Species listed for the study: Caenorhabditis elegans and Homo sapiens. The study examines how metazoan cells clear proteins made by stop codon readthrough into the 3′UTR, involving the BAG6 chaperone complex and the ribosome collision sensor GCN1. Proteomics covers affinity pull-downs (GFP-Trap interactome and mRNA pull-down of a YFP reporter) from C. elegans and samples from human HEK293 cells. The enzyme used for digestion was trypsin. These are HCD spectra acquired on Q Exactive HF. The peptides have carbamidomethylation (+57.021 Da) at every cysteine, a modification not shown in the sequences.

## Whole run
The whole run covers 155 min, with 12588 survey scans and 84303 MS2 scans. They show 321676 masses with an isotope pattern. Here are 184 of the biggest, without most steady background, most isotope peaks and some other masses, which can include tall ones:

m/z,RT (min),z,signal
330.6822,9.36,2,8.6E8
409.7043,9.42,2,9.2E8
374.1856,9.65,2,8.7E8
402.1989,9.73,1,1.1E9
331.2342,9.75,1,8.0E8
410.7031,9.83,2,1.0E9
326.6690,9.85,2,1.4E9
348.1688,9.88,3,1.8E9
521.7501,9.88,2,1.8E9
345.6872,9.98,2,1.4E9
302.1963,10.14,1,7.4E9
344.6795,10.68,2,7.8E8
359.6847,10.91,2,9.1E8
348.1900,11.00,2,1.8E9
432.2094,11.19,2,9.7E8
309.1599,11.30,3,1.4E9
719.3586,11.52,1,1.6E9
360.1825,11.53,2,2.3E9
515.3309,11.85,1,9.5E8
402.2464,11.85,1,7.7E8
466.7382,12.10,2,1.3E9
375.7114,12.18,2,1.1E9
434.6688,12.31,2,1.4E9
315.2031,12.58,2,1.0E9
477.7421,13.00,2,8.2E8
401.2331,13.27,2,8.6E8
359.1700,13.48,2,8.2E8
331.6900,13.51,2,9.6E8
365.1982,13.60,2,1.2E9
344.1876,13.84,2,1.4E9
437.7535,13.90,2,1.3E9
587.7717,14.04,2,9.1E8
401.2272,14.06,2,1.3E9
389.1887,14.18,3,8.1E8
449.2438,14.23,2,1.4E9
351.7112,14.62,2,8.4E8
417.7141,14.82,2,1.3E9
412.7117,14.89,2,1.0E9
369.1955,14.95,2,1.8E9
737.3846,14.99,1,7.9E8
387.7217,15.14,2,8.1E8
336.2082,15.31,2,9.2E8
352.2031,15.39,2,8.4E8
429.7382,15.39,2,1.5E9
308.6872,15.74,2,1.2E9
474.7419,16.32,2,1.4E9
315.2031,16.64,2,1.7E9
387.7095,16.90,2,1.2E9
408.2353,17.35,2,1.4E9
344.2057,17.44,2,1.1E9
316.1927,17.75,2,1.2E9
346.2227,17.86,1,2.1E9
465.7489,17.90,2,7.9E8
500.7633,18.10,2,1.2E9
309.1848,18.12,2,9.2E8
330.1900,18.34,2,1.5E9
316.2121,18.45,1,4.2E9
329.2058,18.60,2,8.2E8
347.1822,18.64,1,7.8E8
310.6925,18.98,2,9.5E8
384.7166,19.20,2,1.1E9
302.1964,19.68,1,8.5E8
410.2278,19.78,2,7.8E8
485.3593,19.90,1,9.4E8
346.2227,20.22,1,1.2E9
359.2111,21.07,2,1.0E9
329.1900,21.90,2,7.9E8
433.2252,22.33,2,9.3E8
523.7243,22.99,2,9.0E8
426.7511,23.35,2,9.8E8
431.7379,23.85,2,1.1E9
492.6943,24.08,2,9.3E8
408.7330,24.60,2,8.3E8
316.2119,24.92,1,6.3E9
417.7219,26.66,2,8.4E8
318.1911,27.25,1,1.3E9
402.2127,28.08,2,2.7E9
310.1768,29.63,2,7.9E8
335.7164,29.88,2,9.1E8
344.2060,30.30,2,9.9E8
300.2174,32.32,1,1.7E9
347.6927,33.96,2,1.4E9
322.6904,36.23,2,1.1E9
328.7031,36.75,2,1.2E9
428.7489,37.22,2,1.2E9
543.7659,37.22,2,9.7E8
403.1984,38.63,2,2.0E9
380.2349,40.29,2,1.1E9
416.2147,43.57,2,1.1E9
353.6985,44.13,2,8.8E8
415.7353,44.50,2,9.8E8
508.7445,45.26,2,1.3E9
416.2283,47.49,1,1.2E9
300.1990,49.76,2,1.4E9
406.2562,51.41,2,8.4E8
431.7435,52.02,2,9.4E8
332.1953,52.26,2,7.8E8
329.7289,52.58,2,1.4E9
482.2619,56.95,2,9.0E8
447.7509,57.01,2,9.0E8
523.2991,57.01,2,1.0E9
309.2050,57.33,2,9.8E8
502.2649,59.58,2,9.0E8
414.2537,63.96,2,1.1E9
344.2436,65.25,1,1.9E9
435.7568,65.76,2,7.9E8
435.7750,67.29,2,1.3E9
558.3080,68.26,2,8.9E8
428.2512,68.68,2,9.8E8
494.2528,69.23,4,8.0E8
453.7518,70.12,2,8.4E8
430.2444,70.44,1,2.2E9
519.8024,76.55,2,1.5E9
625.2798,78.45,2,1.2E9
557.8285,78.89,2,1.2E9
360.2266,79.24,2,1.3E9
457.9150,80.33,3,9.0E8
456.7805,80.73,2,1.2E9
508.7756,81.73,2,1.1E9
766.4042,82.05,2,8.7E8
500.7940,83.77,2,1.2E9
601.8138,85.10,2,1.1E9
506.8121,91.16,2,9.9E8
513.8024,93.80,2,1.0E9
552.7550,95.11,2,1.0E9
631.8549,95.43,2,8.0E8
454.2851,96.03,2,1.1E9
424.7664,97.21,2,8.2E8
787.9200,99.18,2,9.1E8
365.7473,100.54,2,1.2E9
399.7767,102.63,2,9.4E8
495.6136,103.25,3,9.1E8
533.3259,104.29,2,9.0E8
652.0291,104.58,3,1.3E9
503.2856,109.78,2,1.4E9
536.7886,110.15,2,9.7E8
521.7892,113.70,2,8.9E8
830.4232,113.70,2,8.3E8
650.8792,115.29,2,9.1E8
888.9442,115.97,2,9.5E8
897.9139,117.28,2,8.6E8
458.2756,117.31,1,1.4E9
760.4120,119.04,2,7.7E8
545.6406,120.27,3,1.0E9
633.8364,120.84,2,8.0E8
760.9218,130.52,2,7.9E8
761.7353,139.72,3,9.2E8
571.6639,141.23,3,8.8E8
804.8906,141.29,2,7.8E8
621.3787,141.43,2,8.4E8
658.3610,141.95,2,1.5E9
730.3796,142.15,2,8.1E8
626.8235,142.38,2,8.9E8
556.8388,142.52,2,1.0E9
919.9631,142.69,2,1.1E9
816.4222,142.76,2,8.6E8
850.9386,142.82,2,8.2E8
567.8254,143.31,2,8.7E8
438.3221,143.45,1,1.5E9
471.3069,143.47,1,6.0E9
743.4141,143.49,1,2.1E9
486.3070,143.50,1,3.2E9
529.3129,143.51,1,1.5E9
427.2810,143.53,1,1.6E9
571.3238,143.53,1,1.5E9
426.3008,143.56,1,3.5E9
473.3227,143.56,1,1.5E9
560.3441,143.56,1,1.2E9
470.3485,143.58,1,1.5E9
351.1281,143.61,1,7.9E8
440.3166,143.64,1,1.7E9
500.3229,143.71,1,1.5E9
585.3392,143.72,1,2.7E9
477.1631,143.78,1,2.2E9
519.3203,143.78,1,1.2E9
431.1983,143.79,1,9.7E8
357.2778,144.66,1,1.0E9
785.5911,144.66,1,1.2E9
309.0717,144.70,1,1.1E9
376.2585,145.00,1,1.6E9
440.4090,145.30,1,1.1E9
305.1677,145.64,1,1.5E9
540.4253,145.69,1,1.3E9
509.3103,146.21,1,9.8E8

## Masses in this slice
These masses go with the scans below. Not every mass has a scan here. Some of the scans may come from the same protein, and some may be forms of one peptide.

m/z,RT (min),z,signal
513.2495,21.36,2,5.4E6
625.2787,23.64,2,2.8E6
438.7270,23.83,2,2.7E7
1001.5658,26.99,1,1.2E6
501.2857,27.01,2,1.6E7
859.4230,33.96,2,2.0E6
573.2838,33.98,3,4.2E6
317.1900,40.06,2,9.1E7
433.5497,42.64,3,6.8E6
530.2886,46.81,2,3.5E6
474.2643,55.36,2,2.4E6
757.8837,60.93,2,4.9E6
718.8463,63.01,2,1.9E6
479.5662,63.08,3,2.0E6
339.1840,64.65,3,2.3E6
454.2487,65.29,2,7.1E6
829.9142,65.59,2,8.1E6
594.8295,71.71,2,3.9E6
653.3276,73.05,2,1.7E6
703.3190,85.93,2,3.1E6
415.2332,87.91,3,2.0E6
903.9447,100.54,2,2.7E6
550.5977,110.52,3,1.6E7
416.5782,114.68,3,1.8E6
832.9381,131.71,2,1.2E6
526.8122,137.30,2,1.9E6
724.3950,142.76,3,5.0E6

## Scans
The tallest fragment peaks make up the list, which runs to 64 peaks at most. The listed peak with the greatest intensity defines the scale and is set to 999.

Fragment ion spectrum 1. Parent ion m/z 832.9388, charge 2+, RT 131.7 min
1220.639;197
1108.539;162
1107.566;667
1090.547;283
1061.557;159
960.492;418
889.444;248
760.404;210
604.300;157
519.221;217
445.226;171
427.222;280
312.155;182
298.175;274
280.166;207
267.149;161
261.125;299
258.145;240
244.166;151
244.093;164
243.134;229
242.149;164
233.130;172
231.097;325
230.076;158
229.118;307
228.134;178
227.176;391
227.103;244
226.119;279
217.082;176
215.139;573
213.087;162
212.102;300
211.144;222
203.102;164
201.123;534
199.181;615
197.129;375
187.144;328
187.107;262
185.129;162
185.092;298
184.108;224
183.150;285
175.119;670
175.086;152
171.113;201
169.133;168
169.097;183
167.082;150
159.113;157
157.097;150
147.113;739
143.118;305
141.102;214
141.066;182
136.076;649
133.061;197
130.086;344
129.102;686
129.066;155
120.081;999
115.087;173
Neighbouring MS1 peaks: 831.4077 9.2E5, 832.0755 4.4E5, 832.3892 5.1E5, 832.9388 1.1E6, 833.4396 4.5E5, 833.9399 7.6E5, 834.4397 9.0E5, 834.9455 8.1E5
Proposed peptides:
1. LTTELFAERPQFVN - 0.99
Protein: Probable U2 small nuclear ribonucleoprotein A' (mog-2, Q9BLB6)
Marked peaks: F immonium = 120.08, y(1) = 133.06, a(2) = 187.14, b(2)-H2O = 197.13, b(2) = 215.14, b(3)-H2O = 298.18, b(4)-H2O = 427.22, b(4) = 445.23, y(5) = 604.30, y(6) = 760.40, y(7) = 889.44, y(8) = 960.49, b(9) = 1061.56, y(9)-NH3 = 1090.55, y(9) = 1107.57, y(10) = 1220.64

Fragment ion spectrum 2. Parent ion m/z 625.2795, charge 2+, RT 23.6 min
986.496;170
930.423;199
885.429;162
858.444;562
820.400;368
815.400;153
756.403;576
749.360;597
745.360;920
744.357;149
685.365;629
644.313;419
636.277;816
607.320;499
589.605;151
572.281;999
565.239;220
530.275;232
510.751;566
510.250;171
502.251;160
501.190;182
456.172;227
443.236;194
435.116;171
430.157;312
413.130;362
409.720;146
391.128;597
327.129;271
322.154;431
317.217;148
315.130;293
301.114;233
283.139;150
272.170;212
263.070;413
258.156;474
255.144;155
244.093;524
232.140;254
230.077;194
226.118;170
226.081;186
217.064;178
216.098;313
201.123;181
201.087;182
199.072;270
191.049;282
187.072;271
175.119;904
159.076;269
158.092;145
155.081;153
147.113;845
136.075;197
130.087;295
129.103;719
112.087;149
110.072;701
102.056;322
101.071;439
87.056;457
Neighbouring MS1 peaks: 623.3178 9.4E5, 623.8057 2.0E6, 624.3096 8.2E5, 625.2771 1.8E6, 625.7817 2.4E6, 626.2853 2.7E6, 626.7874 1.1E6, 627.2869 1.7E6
Proposed peptides:
1. ADNEAIAQDM[+15.9949]R - 0.99
Protein: Protein containing ALS2cr12 (ALS2CR12) signature (pals-26, Q17466)
Marked peaks: N immonium = 87.06, Q immonium = 101.07, E immonium = 102.06, R-NH3 immonium = 112.09, y(1)-NH3 = 158.09, a(2) = 159.08, y(1) = 175.12, b(2) = 187.07, y(2)-CH4SO = 258.16, b(3) = 301.11, int. NEA = 315.13, y(2) = 322.15, b(4)-NH3 = 413.13, b(4) = 430.16, b(5) = 501.19, y(4) = 565.24, y(5)-CH4SO = 572.28, y(5) = 636.28, y(6)-CH4SO = 685.37, y(6) = 749.36, y(7)-CH4SO = 756.40, y(7) = 820.40
Probable co-eluting peptide: M[+15.9949]DQLTNSGGGPR [z=2] - b(2) = 263.07, y(2) = 272.17, b(3) = 391.13, y(5) = 443.24, y(7) = 644.31, y(8) = 745.36, y(9) = 858.44, y(10) = 986.50

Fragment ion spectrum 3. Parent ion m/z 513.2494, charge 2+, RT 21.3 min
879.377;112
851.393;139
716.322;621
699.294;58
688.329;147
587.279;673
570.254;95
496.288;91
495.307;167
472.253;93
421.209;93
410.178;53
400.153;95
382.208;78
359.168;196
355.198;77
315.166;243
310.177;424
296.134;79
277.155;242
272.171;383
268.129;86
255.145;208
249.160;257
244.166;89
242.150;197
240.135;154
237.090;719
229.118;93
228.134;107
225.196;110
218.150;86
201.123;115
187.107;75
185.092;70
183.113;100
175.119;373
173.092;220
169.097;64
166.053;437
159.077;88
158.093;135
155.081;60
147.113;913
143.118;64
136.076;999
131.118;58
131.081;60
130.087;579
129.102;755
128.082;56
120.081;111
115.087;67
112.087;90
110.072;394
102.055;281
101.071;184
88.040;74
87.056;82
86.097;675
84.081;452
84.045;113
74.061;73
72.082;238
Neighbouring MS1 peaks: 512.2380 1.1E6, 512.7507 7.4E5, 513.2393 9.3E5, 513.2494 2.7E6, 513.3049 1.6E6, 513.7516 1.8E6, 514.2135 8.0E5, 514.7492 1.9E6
Proposed peptides:
1. RSDLDEYK - 0.99
Protein: Receptor-type guanylate cyclase gcy-28 (gcy-28, Q86GV3)
Marked peaks: E-H2O immonium = 84.05, K-NH3 immonium = 84.08, L/I immonium = 86.10, D immonium = 88.04, E immonium = 102.06, R-NH3 immonium = 112.09, y(1)-H2O = 129.10, y(1)-NH3 = 130.09, Y immonium = 136.08, y(1) = 147.11, y(2) = 310.18, b(3) = 359.17, y(3)-H2O = 421.21, b(4) = 472.25, b(5)-NH3 = 570.25, b(5) = 587.28, a(6) = 688.33, b(6)-NH3 = 699.29, b(6) = 716.32, a(7) = 851.39, b(7) = 879.38

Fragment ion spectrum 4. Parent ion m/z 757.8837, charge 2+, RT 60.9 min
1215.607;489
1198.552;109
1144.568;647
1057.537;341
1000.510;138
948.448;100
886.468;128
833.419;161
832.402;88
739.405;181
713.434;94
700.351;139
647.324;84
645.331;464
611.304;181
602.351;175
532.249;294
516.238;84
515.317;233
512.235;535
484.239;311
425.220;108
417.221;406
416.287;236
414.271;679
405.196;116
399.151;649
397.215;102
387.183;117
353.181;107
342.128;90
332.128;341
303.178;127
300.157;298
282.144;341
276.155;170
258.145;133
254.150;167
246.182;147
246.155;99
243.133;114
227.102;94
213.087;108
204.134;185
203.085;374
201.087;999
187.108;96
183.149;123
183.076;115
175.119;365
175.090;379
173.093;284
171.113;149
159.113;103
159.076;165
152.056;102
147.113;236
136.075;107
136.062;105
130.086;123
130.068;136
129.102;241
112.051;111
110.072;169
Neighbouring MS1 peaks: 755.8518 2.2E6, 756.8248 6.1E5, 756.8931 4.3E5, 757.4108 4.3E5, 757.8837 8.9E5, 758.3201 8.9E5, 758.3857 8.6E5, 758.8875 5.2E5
Proposed peptides:
1. EAVASGNQLLDNQR - 0.99
Protein: Protein containing ALS2cr12 (ALS2CR12) signature (pals-26, Q17466)
Marked peaks: a(2) = 173.09, y(1) = 175.12, b(2)-H2O = 183.08, b(2) = 201.09, int. VAS = 258.15, b(3)-H2O = 282.14, b(3) = 300.16, y(2) = 303.18, b(4)-H2O = 353.18, y(3) = 417.22, y(4) = 532.25, y(5) = 645.33, y(7) = 886.47, y(8) = 1000.51, y(9) = 1057.54, y(10) = 1144.57, y(11) = 1215.61

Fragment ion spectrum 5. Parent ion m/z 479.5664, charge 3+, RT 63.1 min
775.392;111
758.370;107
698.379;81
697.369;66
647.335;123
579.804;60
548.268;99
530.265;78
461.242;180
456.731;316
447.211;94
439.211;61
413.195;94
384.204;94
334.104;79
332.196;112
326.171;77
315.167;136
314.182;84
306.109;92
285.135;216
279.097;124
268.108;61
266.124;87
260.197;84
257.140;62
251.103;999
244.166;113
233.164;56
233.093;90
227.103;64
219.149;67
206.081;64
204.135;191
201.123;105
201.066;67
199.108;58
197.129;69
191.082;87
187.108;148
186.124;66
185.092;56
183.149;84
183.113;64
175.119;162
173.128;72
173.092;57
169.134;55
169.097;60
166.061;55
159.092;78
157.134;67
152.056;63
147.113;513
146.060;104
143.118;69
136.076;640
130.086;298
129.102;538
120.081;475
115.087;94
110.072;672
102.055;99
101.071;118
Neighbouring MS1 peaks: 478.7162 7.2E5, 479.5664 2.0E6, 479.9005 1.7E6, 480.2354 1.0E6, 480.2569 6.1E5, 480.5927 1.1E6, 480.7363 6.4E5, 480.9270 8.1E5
Proposed peptides:
1. DYVFHQVTDQGK - 0.99
Protein: PAN2-PAN3 deadenylation complex subunit PAN3 (panl-3, P34653)
Marked peaks: Q immonium = 101.07, H immonium = 110.07, F immonium = 120.08, y(1)-H2O = 129.10, y(1)-NH3 = 130.09, Y immonium = 136.08, y(1) = 147.11, int. VT-CO = 173.13, int. VT-H2O = 183.11, y(2)-H2O = 186.12, y(2)-NH3 = 187.11, int. VT = 201.12, y(2) = 204.14, a(2) = 251.10, int. FH-CO = 257.14, y(5)-NH3^2+ = 266.12, b(2) = 279.10, int. FH = 285.14, y(3)-H2O = 314.18, y(3)-NH3 = 315.17, y(3) = 332.20, int. VFH = 384.20, int. FHQ = 413.20, y(8)^2+ = 456.73, y(9)^2+ = 530.27, y(5) = 548.27, y(10)^2+ = 579.80, y(6) = 647.34, y(7)-NH3 = 758.37, y(7) = 775.39

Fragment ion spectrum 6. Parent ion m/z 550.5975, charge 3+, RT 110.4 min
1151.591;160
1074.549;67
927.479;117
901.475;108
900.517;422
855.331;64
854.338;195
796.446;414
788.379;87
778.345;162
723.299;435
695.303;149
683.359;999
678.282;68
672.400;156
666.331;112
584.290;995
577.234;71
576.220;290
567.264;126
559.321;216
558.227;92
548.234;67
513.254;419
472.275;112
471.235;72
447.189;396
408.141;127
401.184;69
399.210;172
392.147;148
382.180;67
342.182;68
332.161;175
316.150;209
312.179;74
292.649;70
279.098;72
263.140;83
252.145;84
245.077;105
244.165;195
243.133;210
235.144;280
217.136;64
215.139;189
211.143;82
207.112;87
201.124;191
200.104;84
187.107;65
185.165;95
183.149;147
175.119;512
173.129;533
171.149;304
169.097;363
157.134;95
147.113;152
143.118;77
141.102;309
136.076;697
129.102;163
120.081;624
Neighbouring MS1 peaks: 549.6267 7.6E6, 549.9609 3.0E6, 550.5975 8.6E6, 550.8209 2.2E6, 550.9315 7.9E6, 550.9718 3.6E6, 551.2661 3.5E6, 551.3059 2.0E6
Proposed peptides:
1. PAYDEFMIVANSHR - 0.99
Protein: Probable dolichyl-diphosphooligosaccharide--protein glycosyltransferase subunit 3 (ZK686.3, P34669)
Marked peaks: F immonium = 120.08, Y immonium = 136.08, a(2) = 141.10, b(2) = 169.10, y(1) = 175.12, int. DE = 245.08, int. YD = 279.10, y(5)^2+ = 292.65, y(2) = 312.18, b(3) = 332.16, y(6)^2+ = 342.18, y(3)-NH3 = 382.18, int. DEF = 392.15, y(3) = 399.21, int. YDE = 408.14, b(4) = 447.19, y(4) = 513.25, y(5)-NH3 = 567.26, y(5) = 584.29, y(6)-NH3 = 666.33, y(6) = 683.36, a(6) = 695.30, b(6) = 723.30, y(7) = 796.45, b(7) = 854.34, y(8) = 927.48, y(9) = 1074.55

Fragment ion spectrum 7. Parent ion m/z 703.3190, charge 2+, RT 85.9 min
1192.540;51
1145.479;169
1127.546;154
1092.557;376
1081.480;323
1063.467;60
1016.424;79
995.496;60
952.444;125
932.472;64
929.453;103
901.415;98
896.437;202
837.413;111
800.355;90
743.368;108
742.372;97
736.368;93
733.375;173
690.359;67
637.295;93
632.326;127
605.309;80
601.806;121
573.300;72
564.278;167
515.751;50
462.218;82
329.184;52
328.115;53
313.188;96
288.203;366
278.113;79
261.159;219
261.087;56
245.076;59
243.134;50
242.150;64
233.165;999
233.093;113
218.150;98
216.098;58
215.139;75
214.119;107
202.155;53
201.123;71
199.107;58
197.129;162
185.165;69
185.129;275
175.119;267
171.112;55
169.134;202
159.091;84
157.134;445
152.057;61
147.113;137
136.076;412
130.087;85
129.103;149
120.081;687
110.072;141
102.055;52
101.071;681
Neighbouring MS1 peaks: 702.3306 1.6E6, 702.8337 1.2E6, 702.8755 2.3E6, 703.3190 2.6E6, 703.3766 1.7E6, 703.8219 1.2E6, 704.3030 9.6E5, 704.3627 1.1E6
Proposed peptides:
1. FIEDTYSM[+15.9949]DLR - 0.99
Protein: PAN2-PAN3 deadenylation complex subunit PAN3 (panl-3, P34653)
Marked peaks: E immonium = 102.06, F immonium = 120.08, Y immonium = 136.08, y(1) = 175.12, a(2) = 233.17, b(2) = 261.16, y(2) = 288.20, y(5)-CH4SO = 573.30, y(5) = 637.30, y(6) = 800.36, y(7)-CH4SO = 837.41, y(7) = 901.42, y(8) = 1016.42, y(9)-CH4SO = 1081.48, y(9) = 1145.48
Probable co-eluting peptide: ALQPVYTGIDEAK [z=2] - y(1) = 147.11, b(2) = 185.13, y(2) = 218.15, b(3) = 313.19, y(4) = 462.22, y(6) = 632.33, y(7) = 733.38, y(8) = 896.44, y(10) = 1092.56

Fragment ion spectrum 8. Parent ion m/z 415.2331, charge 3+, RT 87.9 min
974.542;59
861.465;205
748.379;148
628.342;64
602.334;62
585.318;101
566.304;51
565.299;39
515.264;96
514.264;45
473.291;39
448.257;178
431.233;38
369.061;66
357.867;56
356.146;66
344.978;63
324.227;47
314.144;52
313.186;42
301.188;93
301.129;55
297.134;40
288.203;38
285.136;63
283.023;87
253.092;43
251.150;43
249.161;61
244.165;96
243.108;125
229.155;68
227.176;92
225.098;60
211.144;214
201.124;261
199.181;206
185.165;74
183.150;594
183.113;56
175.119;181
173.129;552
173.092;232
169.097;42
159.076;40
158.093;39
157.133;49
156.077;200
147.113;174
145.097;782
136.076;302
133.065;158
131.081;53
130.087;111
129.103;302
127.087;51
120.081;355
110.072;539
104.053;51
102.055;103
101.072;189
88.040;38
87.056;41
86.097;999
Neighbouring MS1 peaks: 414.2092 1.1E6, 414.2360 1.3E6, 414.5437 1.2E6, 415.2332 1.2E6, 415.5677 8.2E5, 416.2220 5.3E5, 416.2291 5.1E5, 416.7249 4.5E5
Proposed peptides:
1. TAPILYHFGPK - 0.99
Protein: Probable dolichyl-diphosphooligosaccharide--protein glycosyltransferase subunit 3 (ZK686.3, P34669)
Marked peaks: L/I immonium = 86.10, H immonium = 110.07, F immonium = 120.08, y(1)-H2O = 129.10, y(1)-NH3 = 130.09, Y immonium = 136.08, a(2) = 145.10, y(1) = 147.11, int. AP = 169.10, b(2) = 173.09, int. PI-CO = 183.15, int. IL-CO = 199.18, int. PI = 211.14, int. IL = 227.18, y(2) = 244.17, int. HF = 285.14, int. YH = 301.13, y(3) = 301.19, int. PIL = 324.23, y(7)^2+ = 431.23, y(4) = 448.26, y(5) = 585.32, y(6) = 748.38, y(7) = 861.47, y(8) = 974.54

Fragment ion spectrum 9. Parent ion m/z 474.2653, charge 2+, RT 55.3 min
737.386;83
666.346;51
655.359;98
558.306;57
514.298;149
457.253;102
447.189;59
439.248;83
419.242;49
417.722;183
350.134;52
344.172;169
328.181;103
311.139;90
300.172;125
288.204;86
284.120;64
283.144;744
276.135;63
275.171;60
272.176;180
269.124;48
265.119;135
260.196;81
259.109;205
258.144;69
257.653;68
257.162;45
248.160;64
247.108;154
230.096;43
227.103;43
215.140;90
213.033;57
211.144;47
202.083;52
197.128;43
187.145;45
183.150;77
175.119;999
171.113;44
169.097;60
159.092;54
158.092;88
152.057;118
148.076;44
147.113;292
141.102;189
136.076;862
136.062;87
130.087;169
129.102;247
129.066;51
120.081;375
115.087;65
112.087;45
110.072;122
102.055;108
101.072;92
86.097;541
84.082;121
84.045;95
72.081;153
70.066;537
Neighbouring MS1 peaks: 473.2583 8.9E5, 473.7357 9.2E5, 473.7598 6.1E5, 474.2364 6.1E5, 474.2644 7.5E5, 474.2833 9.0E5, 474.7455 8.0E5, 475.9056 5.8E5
Proposed peptides:
1. LPADYIQK - 0.99
Protein: gamma-glutamylcyclotransferase (C44B7.7, Q18596)
Marked peaks: P immonium = 70.07, Q-NH3 immonium = 84.05, K-NH3 immonium = 84.08, L/I immonium = 86.10, Q immonium = 101.07, y(1)-H2O = 129.10, y(1)-NH3 = 130.09, Y immonium = 136.08, y(1) = 147.11, a(2) = 183.15, b(2) = 211.14, y(2)-H2O = 257.16, y(2)-NH3 = 258.14, y(2) = 275.17, int. ADY = 350.13, y(7)^2+ = 417.72, int. PADY = 447.19, y(5) = 666.35, y(6) = 737.39

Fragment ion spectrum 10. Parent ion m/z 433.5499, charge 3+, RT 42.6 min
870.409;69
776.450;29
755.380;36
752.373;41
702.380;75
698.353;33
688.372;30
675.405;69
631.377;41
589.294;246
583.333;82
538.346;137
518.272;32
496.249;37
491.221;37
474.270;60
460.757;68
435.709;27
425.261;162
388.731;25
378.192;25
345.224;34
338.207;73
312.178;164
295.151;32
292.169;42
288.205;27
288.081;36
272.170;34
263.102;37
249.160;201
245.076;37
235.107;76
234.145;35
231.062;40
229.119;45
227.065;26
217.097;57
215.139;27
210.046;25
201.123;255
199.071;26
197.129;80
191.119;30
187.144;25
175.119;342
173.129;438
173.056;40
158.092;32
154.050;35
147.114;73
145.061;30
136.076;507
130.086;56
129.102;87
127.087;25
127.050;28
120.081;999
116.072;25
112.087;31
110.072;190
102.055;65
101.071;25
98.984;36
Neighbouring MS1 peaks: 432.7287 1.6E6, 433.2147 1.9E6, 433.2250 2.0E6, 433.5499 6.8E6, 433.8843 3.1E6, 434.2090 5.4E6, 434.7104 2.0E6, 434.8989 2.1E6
Proposed peptides:
1. FDDGSTHLIHR at M+1 - 0.99
Protein: Nicotinic receptor-associated protein 1 (nra-1, Q9XUB9)
Marked peaks: H immonium = 110.07, R-NH3 immonium = 112.09, F immonium = 120.08, int. GS-H2O = 127.05, int. GS = 145.06, y(1)-NH3 = 158.09, int. DG = 173.06, y(1) = 175.12, int. DD = 231.06, a(2) = 235.11, b(2) = 263.10, int. DDG = 288.08, y(2)-NH3 = 295.15, y(2) = 312.18, y(5)^2+ = 338.21, y(6)^2+ = 388.73, y(3) = 425.26, y(8)^2+ = 460.76, y(9)^2+ = 518.27, y(4) = 538.35, y(5) = 675.41, y(6) = 776.45

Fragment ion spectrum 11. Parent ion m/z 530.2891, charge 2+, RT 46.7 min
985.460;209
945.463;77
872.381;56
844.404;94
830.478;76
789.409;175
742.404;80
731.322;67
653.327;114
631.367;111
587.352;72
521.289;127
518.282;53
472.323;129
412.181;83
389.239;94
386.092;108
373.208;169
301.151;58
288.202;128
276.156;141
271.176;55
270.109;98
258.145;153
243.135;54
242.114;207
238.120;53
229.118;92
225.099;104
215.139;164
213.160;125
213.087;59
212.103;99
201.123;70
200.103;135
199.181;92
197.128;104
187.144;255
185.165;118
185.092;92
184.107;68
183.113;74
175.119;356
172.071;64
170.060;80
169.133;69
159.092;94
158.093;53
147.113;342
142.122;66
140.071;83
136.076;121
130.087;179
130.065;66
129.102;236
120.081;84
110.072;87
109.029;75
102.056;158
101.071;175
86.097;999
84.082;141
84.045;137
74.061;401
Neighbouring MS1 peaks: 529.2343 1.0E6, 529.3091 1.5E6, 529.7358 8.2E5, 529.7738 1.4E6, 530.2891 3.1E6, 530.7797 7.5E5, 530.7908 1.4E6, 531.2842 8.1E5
Proposed peptides:
1. QTAQLEIEK - 0.99
Protein: Protein containing ALS2cr12 (ALS2CR12) signature (pals-26, Q17466)
Marked peaks: T immonium = 74.06, E-H2O immonium = 84.05, K-NH3 immonium = 84.08, L/I immonium = 86.10, a(1) = 101.07, E immonium = 102.06, y(1)-H2O = 129.10, y(1)-NH3 = 130.09, y(1) = 147.11, b(2)-H2O = 212.10, b(2)-NH3 = 213.09, y(2)-H2O = 258.15, y(2) = 276.16, b(3) = 301.15, y(3) = 389.24, b(4)-NH3 = 412.18, y(4) = 518.28, y(5) = 631.37, b(6)-H2O = 653.33, y(6)-NH3 = 742.40

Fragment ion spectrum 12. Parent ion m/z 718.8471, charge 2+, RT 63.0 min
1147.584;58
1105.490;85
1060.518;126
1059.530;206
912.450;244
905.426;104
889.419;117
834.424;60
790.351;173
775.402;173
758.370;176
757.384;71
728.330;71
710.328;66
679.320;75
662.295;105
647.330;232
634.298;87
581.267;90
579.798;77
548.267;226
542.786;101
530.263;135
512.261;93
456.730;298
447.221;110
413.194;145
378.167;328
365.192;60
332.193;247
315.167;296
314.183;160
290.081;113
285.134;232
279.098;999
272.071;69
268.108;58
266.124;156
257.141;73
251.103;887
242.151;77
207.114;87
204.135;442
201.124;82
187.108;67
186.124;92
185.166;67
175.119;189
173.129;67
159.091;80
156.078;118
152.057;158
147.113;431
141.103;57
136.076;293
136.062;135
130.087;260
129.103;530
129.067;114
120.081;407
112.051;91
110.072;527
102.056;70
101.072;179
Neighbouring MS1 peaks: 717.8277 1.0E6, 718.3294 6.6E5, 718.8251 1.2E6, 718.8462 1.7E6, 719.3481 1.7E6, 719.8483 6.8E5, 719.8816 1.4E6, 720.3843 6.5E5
The same neutral mass as scan 5, in a different charge state and at about the same time. Recurring here: that scan's y(2), y(3), y(5), y(6), y(7), y(8)^2+, y(9)^2+ and y(10)^2+.
Proposed peptides:
1. DYVFHQVTDQGK - 0.99
Protein: PAN2-PAN3 deadenylation complex subunit PAN3 (panl-3, P34653)
Marked peaks: Q immonium = 101.07, H immonium = 110.07, F immonium = 120.08, y(1)-H2O = 129.10, y(1)-NH3 = 130.09, Y immonium = 136.08, y(1) = 147.11, int. VT-CO = 173.13, y(2)-H2O = 186.12, y(2)-NH3 = 187.11, int. VT = 201.12, y(2) = 204.14, a(2) = 251.10, int. FH-CO = 257.14, int. HQ = 266.12, b(2) = 279.10, int. FH = 285.13, y(3)-H2O = 314.18, y(3)-NH3 = 315.17, y(3) = 332.19, int. HQV = 365.19, b(3) = 378.17, int. FHQ = 413.19, y(4) = 447.22, y(8)^2+ = 456.73, int. VFHQ = 512.26, y(9)^2+ = 530.26, y(5) = 548.27, y(10)^2+ = 579.80, a(5) = 634.30, y(6) = 647.33, b(5) = 662.30, parent-NH3^2+ = 710.33, y(7)-H2O = 757.38, y(7)-NH3 = 758.37, y(7) = 775.40, b(6) = 790.35, b(7) = 889.42, y(8) = 912.45, y(9) = 1059.53, b(9) = 1105.49

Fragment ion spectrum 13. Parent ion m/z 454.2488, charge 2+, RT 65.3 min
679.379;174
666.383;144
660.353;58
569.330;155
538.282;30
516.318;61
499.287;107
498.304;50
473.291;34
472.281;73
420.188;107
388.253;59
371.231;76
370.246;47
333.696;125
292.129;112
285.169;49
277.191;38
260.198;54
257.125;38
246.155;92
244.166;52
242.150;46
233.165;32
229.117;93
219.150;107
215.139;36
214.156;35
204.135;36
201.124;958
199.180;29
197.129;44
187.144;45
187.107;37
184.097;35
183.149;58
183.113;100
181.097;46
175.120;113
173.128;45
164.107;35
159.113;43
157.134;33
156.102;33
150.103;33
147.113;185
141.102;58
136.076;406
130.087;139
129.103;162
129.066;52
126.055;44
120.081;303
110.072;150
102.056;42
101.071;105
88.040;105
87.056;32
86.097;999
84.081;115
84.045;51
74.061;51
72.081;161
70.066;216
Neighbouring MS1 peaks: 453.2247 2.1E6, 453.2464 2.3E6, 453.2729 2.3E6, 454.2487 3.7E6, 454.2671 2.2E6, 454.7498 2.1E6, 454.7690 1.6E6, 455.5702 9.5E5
Proposed peptides:
1. DLYQQLK - 0.85
Protein: PAN2-PAN3 deadenylation complex subunit PAN3 (panl-3, P34653)
Marked peaks: Q-NH3 immonium = 84.05, K-NH3 immonium = 84.08, L/I immonium = 86.10, a(1) = 88.04, Q immonium = 101.07, y(1)-H2O = 129.10, y(1)-NH3 = 130.09, Y immonium = 136.08, y(1) = 147.11, a(2) = 201.12, int. QL-CO = 214.16, b(2) = 229.12, int. QL = 242.15, int. QQ = 257.13, y(2) = 260.20, int. YQ = 292.13, y(3)-H2O = 370.25, y(3)-NH3 = 371.23, y(3) = 388.25, int. YQQ = 420.19, y(4)-H2O = 498.30, y(4)-NH3 = 499.29, y(4) = 516.32, y(5) = 679.38

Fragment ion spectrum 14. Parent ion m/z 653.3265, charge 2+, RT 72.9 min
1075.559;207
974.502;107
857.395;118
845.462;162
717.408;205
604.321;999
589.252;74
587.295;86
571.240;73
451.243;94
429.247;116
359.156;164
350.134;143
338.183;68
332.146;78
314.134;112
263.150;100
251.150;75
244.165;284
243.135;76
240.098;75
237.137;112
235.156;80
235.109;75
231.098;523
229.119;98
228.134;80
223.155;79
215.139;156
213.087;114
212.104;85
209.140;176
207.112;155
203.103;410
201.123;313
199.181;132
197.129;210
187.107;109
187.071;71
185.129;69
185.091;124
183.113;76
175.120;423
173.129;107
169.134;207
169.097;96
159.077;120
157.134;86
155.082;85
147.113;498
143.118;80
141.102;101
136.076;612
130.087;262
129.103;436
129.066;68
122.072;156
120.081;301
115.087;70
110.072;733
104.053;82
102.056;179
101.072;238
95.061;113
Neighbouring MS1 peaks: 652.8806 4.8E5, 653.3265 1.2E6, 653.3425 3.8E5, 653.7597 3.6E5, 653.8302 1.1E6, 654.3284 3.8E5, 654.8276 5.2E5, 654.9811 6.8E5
Proposed peptides:
1. TETEQIPFNAR - 0.99
Protein: UBR-type domain-containing protein (ubr-4, A0A0S4XR36)
Marked peaks: Q immonium = 101.07, E immonium = 102.06, F immonium = 120.08, y(1) = 175.12, a(2) = 203.10, b(2)-H2O = 213.09, b(2) = 231.10, b(3)-H2O = 314.13, b(3) = 332.15, int. TEQ = 359.16, b(5)-H2O = 571.24, y(5)-NH3 = 587.30, b(5) = 589.25, y(5) = 604.32, y(6) = 717.41, y(7) = 845.46, y(8) = 974.50, y(9) = 1075.56

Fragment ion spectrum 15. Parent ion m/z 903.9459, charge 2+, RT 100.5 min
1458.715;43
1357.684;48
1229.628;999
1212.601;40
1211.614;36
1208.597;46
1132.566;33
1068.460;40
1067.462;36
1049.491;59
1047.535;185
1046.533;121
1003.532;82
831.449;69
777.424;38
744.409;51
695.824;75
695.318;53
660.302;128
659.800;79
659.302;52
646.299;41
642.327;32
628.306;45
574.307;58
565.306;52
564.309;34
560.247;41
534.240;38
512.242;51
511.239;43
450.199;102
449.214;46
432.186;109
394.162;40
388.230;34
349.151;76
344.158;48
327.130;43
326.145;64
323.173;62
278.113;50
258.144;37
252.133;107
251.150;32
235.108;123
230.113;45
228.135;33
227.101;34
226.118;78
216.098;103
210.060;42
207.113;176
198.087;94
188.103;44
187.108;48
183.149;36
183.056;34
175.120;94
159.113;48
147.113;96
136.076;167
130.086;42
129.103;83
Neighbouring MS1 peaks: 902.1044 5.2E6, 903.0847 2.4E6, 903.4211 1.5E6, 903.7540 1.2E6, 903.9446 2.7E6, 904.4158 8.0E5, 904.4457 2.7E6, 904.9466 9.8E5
Proposed peptides:
1. AYNTQPETASGIWNVR - 0.99
Protein: sulfite oxidase (suox-1, Q9XTQ8)
Marked peaks: Y immonium = 136.08, y(1) = 175.12, int. NT-CO = 188.10, int. NT-H2O = 198.09, a(2) = 207.11, int. NT = 216.10, int. QP = 226.12, int. PE = 227.10, int. TQ = 230.11, b(2) = 235.11, int. SGI = 258.14, int. YN = 278.11, int. NTQ-H2O = 326.15, int. NTQ = 344.16, b(3) = 349.15, y(3) = 388.23, b(4)-H2O = 432.19, b(4) = 450.20, b(5)-H2O = 560.25, y(4) = 574.31, y(6) = 744.41, y(7) = 831.45, y(9) = 1003.53, y(10) = 1132.57, y(11)-H2O = 1211.61, y(11)-NH3 = 1212.60, y(11) = 1229.63, y(12) = 1357.68

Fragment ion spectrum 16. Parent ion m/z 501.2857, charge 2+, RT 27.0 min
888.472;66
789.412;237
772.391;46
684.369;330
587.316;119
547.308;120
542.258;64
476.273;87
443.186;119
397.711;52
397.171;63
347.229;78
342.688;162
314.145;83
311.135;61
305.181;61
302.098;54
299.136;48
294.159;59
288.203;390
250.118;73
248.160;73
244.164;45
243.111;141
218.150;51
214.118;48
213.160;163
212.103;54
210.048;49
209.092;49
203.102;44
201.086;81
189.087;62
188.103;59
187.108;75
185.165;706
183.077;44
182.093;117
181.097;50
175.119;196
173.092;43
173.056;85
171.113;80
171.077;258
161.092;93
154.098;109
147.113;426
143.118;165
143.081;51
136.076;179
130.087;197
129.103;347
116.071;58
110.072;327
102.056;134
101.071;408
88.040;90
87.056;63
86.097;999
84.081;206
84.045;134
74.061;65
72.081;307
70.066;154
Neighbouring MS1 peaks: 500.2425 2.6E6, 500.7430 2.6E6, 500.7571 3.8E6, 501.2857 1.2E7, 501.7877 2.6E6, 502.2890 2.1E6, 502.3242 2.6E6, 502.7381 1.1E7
Proposed peptides:
1. IVNQAEVTK - 0.99
Protein: Protein containing ALS2cr12 (ALS2CR12) signature (pals-26, Q17466)
Marked peaks: V immonium = 72.08, T immonium = 74.06, E-H2O immonium = 84.05, K-NH3 immonium = 84.08, L/I immonium = 86.10, N immonium = 87.06, Q immonium = 101.07, E immonium = 102.06, y(1)-H2O = 129.10, y(1)-NH3 = 130.09, y(1) = 147.11, a(2) = 185.17, b(2) = 213.16, y(2) = 248.16, int. NQA = 314.15, y(3) = 347.23, int. NQAE = 443.19, y(4) = 476.27, y(5) = 547.31, y(7)-NH3 = 772.39, y(7) = 789.41, y(8) = 888.47

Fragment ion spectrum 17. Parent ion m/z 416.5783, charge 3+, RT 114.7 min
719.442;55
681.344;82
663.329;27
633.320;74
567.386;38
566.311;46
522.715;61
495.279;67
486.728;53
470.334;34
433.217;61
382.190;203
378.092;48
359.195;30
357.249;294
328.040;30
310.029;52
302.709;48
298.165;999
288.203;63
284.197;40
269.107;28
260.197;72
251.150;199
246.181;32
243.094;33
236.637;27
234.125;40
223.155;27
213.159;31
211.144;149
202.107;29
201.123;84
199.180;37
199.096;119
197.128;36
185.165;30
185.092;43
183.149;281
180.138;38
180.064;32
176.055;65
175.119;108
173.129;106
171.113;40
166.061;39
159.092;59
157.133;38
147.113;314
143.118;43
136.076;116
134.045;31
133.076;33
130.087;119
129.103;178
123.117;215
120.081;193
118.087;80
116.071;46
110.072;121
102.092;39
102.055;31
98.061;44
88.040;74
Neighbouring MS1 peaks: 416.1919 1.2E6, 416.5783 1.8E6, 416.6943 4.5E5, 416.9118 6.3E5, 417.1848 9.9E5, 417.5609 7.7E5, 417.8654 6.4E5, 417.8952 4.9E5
Proposed peptides:
1. LHMLADPLPIK - 0.99
Protein: Zinc finger protein zfp-1 (zfp-1, P34447)
Marked peaks: D immonium = 88.04, H immonium = 110.07, y(1)-H2O = 129.10, y(1)-NH3 = 130.09, y(1) = 147.11, a(2) = 223.16, b(2) = 251.15, y(2) = 260.20, y(5)^2+ = 284.20, y(3) = 357.25, b(3) = 382.19, y(4) = 470.33, b(4) = 495.28, b(5) = 566.31, y(5) = 567.39, b(6)-H2O = 663.33, b(6) = 681.34

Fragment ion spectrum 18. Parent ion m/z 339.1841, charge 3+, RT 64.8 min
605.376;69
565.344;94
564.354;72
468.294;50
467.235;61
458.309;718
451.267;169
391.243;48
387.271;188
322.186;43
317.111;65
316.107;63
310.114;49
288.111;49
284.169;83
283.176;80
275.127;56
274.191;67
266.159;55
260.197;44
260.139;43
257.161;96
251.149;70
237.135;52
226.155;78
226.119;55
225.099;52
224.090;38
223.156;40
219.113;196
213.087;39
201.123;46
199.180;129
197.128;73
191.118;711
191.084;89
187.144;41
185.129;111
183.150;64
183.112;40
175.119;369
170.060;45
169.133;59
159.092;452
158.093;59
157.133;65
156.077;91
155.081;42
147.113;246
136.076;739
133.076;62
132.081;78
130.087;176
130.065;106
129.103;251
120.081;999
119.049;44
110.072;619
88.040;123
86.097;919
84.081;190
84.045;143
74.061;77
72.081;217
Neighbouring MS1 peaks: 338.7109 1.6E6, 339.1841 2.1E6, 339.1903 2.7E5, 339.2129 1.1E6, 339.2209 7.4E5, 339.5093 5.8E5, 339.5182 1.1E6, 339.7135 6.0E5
Proposed peptides:
1. YWTPALHK - 0.95
Protein: COX assembly mitochondrial protein 2 homolog (C35D10.17, Q8MNU7)
Marked peaks: y(1)^2+ = 74.06, K-NH3 immonium = 84.08, L/I immonium = 86.10, H immonium = 110.07, y(1)-H2O = 129.10, y(1)-NH3 = 130.09, Y immonium = 136.08, y(1) = 147.11, W immonium = 159.09, y(2)-H2O = 266.16, y(5)^2+ = 283.18, y(2) = 284.17, int. ALH = 322.19, y(4)-NH3 = 451.27, y(4) = 468.29, y(5) = 565.34

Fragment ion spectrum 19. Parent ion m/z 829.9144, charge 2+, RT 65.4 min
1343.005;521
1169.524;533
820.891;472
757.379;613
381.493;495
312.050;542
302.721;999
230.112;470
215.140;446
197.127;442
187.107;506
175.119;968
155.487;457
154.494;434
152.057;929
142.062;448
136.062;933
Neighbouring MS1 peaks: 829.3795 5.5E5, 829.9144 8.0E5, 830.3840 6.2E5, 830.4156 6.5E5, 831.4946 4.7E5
Proposed peptides: unidentified

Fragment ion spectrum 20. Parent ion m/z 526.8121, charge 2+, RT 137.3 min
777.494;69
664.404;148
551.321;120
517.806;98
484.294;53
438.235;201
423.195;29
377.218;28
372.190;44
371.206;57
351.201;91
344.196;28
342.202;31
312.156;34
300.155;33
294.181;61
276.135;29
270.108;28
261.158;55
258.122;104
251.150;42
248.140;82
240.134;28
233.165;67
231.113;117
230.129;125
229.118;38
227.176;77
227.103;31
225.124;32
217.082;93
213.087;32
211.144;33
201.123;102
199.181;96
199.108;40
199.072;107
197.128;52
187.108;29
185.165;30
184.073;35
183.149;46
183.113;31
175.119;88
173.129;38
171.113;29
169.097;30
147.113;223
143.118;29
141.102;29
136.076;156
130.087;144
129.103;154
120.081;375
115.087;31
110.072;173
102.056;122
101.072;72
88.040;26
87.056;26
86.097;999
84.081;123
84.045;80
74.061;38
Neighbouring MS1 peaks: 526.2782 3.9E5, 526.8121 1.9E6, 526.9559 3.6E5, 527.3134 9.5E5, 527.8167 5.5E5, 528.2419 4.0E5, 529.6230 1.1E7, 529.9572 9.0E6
Proposed peptides:
1. QFILISGFK - 0.99
Protein: Peptidase_M15_4 domain-containing protein (CELE_Y17G9A.4, Q9N484)
Marked peaks: Q-NH3 immonium = 84.05, K-NH3 immonium = 84.08, L/I immonium = 86.10, a(1) = 101.07, F immonium = 120.08, y(1)-H2O = 129.10, y(1)-NH3 = 130.09, y(1) = 147.11, int. IS-CO = 173.13, int. IS-H2O = 183.11, int. IL-CO = 199.18, int. IS = 201.12, int. IL = 227.18, int. FI-CO = 233.17, a(2) = 248.14, b(2)-H2O = 258.12, int. FI = 261.16, b(2) = 276.14, y(2) = 294.18, y(3) = 351.20, b(3)-H2O = 371.21, b(3)-NH3 = 372.19, y(4) = 438.24, b(4)-H2O = 484.29, parent-H2O^2+ = 517.81, y(5) = 551.32, y(6) = 664.40, y(7) = 777.49

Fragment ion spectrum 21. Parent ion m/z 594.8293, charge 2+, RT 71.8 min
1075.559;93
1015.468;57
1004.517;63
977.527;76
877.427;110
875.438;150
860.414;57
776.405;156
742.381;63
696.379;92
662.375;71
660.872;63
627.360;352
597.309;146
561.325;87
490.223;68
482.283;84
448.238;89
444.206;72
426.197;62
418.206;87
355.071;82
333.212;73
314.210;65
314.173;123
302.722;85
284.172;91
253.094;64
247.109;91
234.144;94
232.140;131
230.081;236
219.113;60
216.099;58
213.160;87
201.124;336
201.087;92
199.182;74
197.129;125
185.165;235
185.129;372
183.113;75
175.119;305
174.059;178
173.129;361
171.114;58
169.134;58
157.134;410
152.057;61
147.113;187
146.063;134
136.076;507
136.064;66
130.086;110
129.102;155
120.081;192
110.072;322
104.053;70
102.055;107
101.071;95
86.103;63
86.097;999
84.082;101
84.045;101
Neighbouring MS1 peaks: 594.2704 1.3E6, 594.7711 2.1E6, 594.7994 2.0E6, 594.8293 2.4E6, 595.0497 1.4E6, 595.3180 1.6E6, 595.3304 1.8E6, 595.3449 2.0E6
Proposed peptides:
1. LAEVNTLDVSK - 0.99
Protein: Zinc finger protein zfp-1 (zfp-1, P34447)
Marked peaks: E-H2O immonium = 84.05, K-NH3 immonium = 84.08, L/I immonium = 86.10, E immonium = 102.06, y(1)-H2O = 129.10, y(1)-NH3 = 130.09, y(1) = 147.11, a(2) = 157.13, b(2) = 185.13, y(2) = 234.14, b(3) = 314.17, y(3) = 333.21, int. EVNT = 444.21, y(4) = 448.24, y(5) = 561.33, y(6) = 662.38, y(7) = 776.41, y(9) = 1004.52, y(10) = 1075.56

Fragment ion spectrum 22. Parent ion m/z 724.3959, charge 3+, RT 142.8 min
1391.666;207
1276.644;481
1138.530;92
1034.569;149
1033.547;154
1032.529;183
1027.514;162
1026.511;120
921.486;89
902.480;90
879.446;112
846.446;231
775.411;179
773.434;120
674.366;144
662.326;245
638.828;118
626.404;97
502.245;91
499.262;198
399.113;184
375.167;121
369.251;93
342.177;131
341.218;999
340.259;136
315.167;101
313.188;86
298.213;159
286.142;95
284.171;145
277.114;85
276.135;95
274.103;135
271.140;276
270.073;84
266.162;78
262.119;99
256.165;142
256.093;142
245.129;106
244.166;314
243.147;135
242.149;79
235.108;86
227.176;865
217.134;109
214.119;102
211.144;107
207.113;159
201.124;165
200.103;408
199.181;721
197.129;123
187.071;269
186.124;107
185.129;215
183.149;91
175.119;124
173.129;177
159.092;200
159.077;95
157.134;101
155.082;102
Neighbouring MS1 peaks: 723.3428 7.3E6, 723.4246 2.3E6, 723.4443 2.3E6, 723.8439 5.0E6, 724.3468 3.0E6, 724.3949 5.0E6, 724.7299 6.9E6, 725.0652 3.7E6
Proposed peptides:
1. ILLAAGAAVDPFWALYSQHK - 0.99
Protein: sulfite oxidase (suox-1, Q9XTQ8)
Marked peaks: W immonium = 159.09, a(2) = 199.18, int. AAG = 200.10, b(2) = 227.18, int. AAV = 242.15, int. LAA = 256.17, y(2)-H2O = 266.16, int. AAGA = 271.14, y(2) = 284.17, int. AVD = 286.14, int. LLA = 298.21, int. LAAG = 313.19, b(3) = 340.26, int. LLAA = 369.25, y(4) = 499.26, int. PFWA = 502.25, y(10)^2+ = 638.83, y(5) = 662.33, y(6) = 775.41, y(7) = 846.45, y(8) = 1032.53, y(10) = 1276.64, y(11) = 1391.67

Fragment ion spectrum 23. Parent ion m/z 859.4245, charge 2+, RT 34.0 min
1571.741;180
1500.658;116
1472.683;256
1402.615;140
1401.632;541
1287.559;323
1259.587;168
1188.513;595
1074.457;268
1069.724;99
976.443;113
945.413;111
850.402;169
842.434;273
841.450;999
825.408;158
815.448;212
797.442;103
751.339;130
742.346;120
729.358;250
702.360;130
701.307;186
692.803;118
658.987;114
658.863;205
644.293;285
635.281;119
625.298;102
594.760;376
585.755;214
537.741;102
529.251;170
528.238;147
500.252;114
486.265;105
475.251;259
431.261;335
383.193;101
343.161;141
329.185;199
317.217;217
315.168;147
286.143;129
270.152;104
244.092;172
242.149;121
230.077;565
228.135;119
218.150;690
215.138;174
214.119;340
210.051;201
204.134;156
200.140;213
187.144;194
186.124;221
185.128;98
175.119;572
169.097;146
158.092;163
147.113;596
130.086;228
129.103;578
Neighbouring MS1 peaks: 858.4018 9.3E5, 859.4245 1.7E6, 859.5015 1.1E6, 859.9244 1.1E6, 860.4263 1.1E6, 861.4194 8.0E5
Proposed peptides:
1. TIRDQDESENVNVAK - 0.99
Protein: Protein containing ALS2cr12 (ALS2CR12) signature (pals-26, Q17466)
Marked peaks: y(1)-H2O = 129.10, y(1)-NH3 = 130.09, y(1) = 147.11, int. NV-CO = 186.12, a(2) = 187.14, y(2)-H2O = 200.14, int. NV = 214.12, b(2) = 215.14, y(2) = 218.15, int. DQ = 244.09, y(3) = 317.22, int. ENV = 343.16, y(4) = 431.26, b(4) = 486.27, b(9)^2+ = 537.74, b(10)-H2O^2+ = 585.76, b(10)^2+ = 594.76, b(11)-H2O^2+ = 635.28, b(11)^2+ = 644.29, b(12)-NH3^2+ = 692.80, b(12)^2+ = 701.31, b(6) = 729.36, b(13)-NH3^2+ = 742.35, y(8)-H2O = 842.43, parent-H2O^2+ = 850.40, b(8) = 945.41, b(9) = 1074.46, b(10) = 1188.51, a(11) = 1259.59, b(11) = 1287.56, b(12) = 1401.63, b(14) = 1571.74

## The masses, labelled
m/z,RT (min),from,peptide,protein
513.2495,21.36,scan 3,RSDLDEYK,gcy-28
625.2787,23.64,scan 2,ADNEAIAQDM[+15.9949]R,pals-26
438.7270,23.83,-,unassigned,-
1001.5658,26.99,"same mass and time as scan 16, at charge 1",IVNQAEVTK,pals-26
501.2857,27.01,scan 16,IVNQAEVTK,pals-26
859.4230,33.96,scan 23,TIRDQDESENVNVAK,pals-26
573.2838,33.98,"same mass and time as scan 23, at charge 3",TIRDQDESENVNVAK,pals-26
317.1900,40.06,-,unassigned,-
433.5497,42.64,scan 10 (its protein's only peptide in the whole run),FDDGSTHLIHR at M+1,nra-1 (rests on one peptide)
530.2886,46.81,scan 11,QTAQLEIEK,pals-26
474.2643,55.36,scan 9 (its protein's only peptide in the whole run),LPADYIQK,C44B7.7 (rests on one peptide)
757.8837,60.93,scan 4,EAVASGNQLLDNQR,pals-26
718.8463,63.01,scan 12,DYVFHQVTDQGK,panl-3
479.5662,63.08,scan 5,DYVFHQVTDQGK,panl-3
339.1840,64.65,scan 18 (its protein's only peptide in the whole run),YWTPALHK,C35D10.17 (rests on one peptide)
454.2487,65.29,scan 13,DLYQQLK,panl-3
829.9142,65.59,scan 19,unassigned,-
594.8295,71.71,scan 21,LAEVNTLDVSK,zfp-1
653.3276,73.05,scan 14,TETEQIPFNAR,ubr-4
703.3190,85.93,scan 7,FIEDTYSM[+15.9949]DLR,panl-3
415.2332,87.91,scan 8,TAPILYHFGPK,ZK686.3
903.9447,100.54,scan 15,AYNTQPETASGIWNVR,suox-1
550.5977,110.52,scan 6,PAYDEFMIVANSHR,ZK686.3
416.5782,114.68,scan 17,LHMLADPLPIK,zfp-1
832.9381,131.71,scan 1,LTTELFAERPQFVN,mog-2
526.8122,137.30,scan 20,QFILISGFK,Peptidase_M15_4 domain-containing protein (Q9N484)
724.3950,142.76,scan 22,ILLAAGAAVDPFWALYSQHK,suox-1

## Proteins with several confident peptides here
- Scans 2, 4, 11, 16 and 23: 5 peptides of Protein containing ALS2cr12 (ALS2CR12) signature (pals-26, Q17466). These scans cover residues 8-18, 99-121, 190-198 and 300-314 of its 431 residues.
- Scans 5, 7, 12 and 13: 3 peptides of PAN2-PAN3 deadenylation complex subunit PAN3 (panl-3, P34653). These scans cover residues 453-459, 461-471 and 560-571 of its 632 residues.
- Scans 6 and 8: 2 peptides of Probable dolichyl-diphosphooligosaccharide--protein glycosyltransferase subunit 3 (ZK686.3, P34669). These scans cover residues 78-91 and 123-133 of its 340 residues.
- Scans 15 and 22: 2 peptides of sulfite oxidase (suox-1, Q9XTQ8). These scans cover residues 121-140 and 510-525 of its 541 residues.
- Scans 17 and 21: 2 peptides of Zinc finger protein zfp-1 (zfp-1, P34447). These scans cover residues 231-241 and 654-664 of its 867 residues.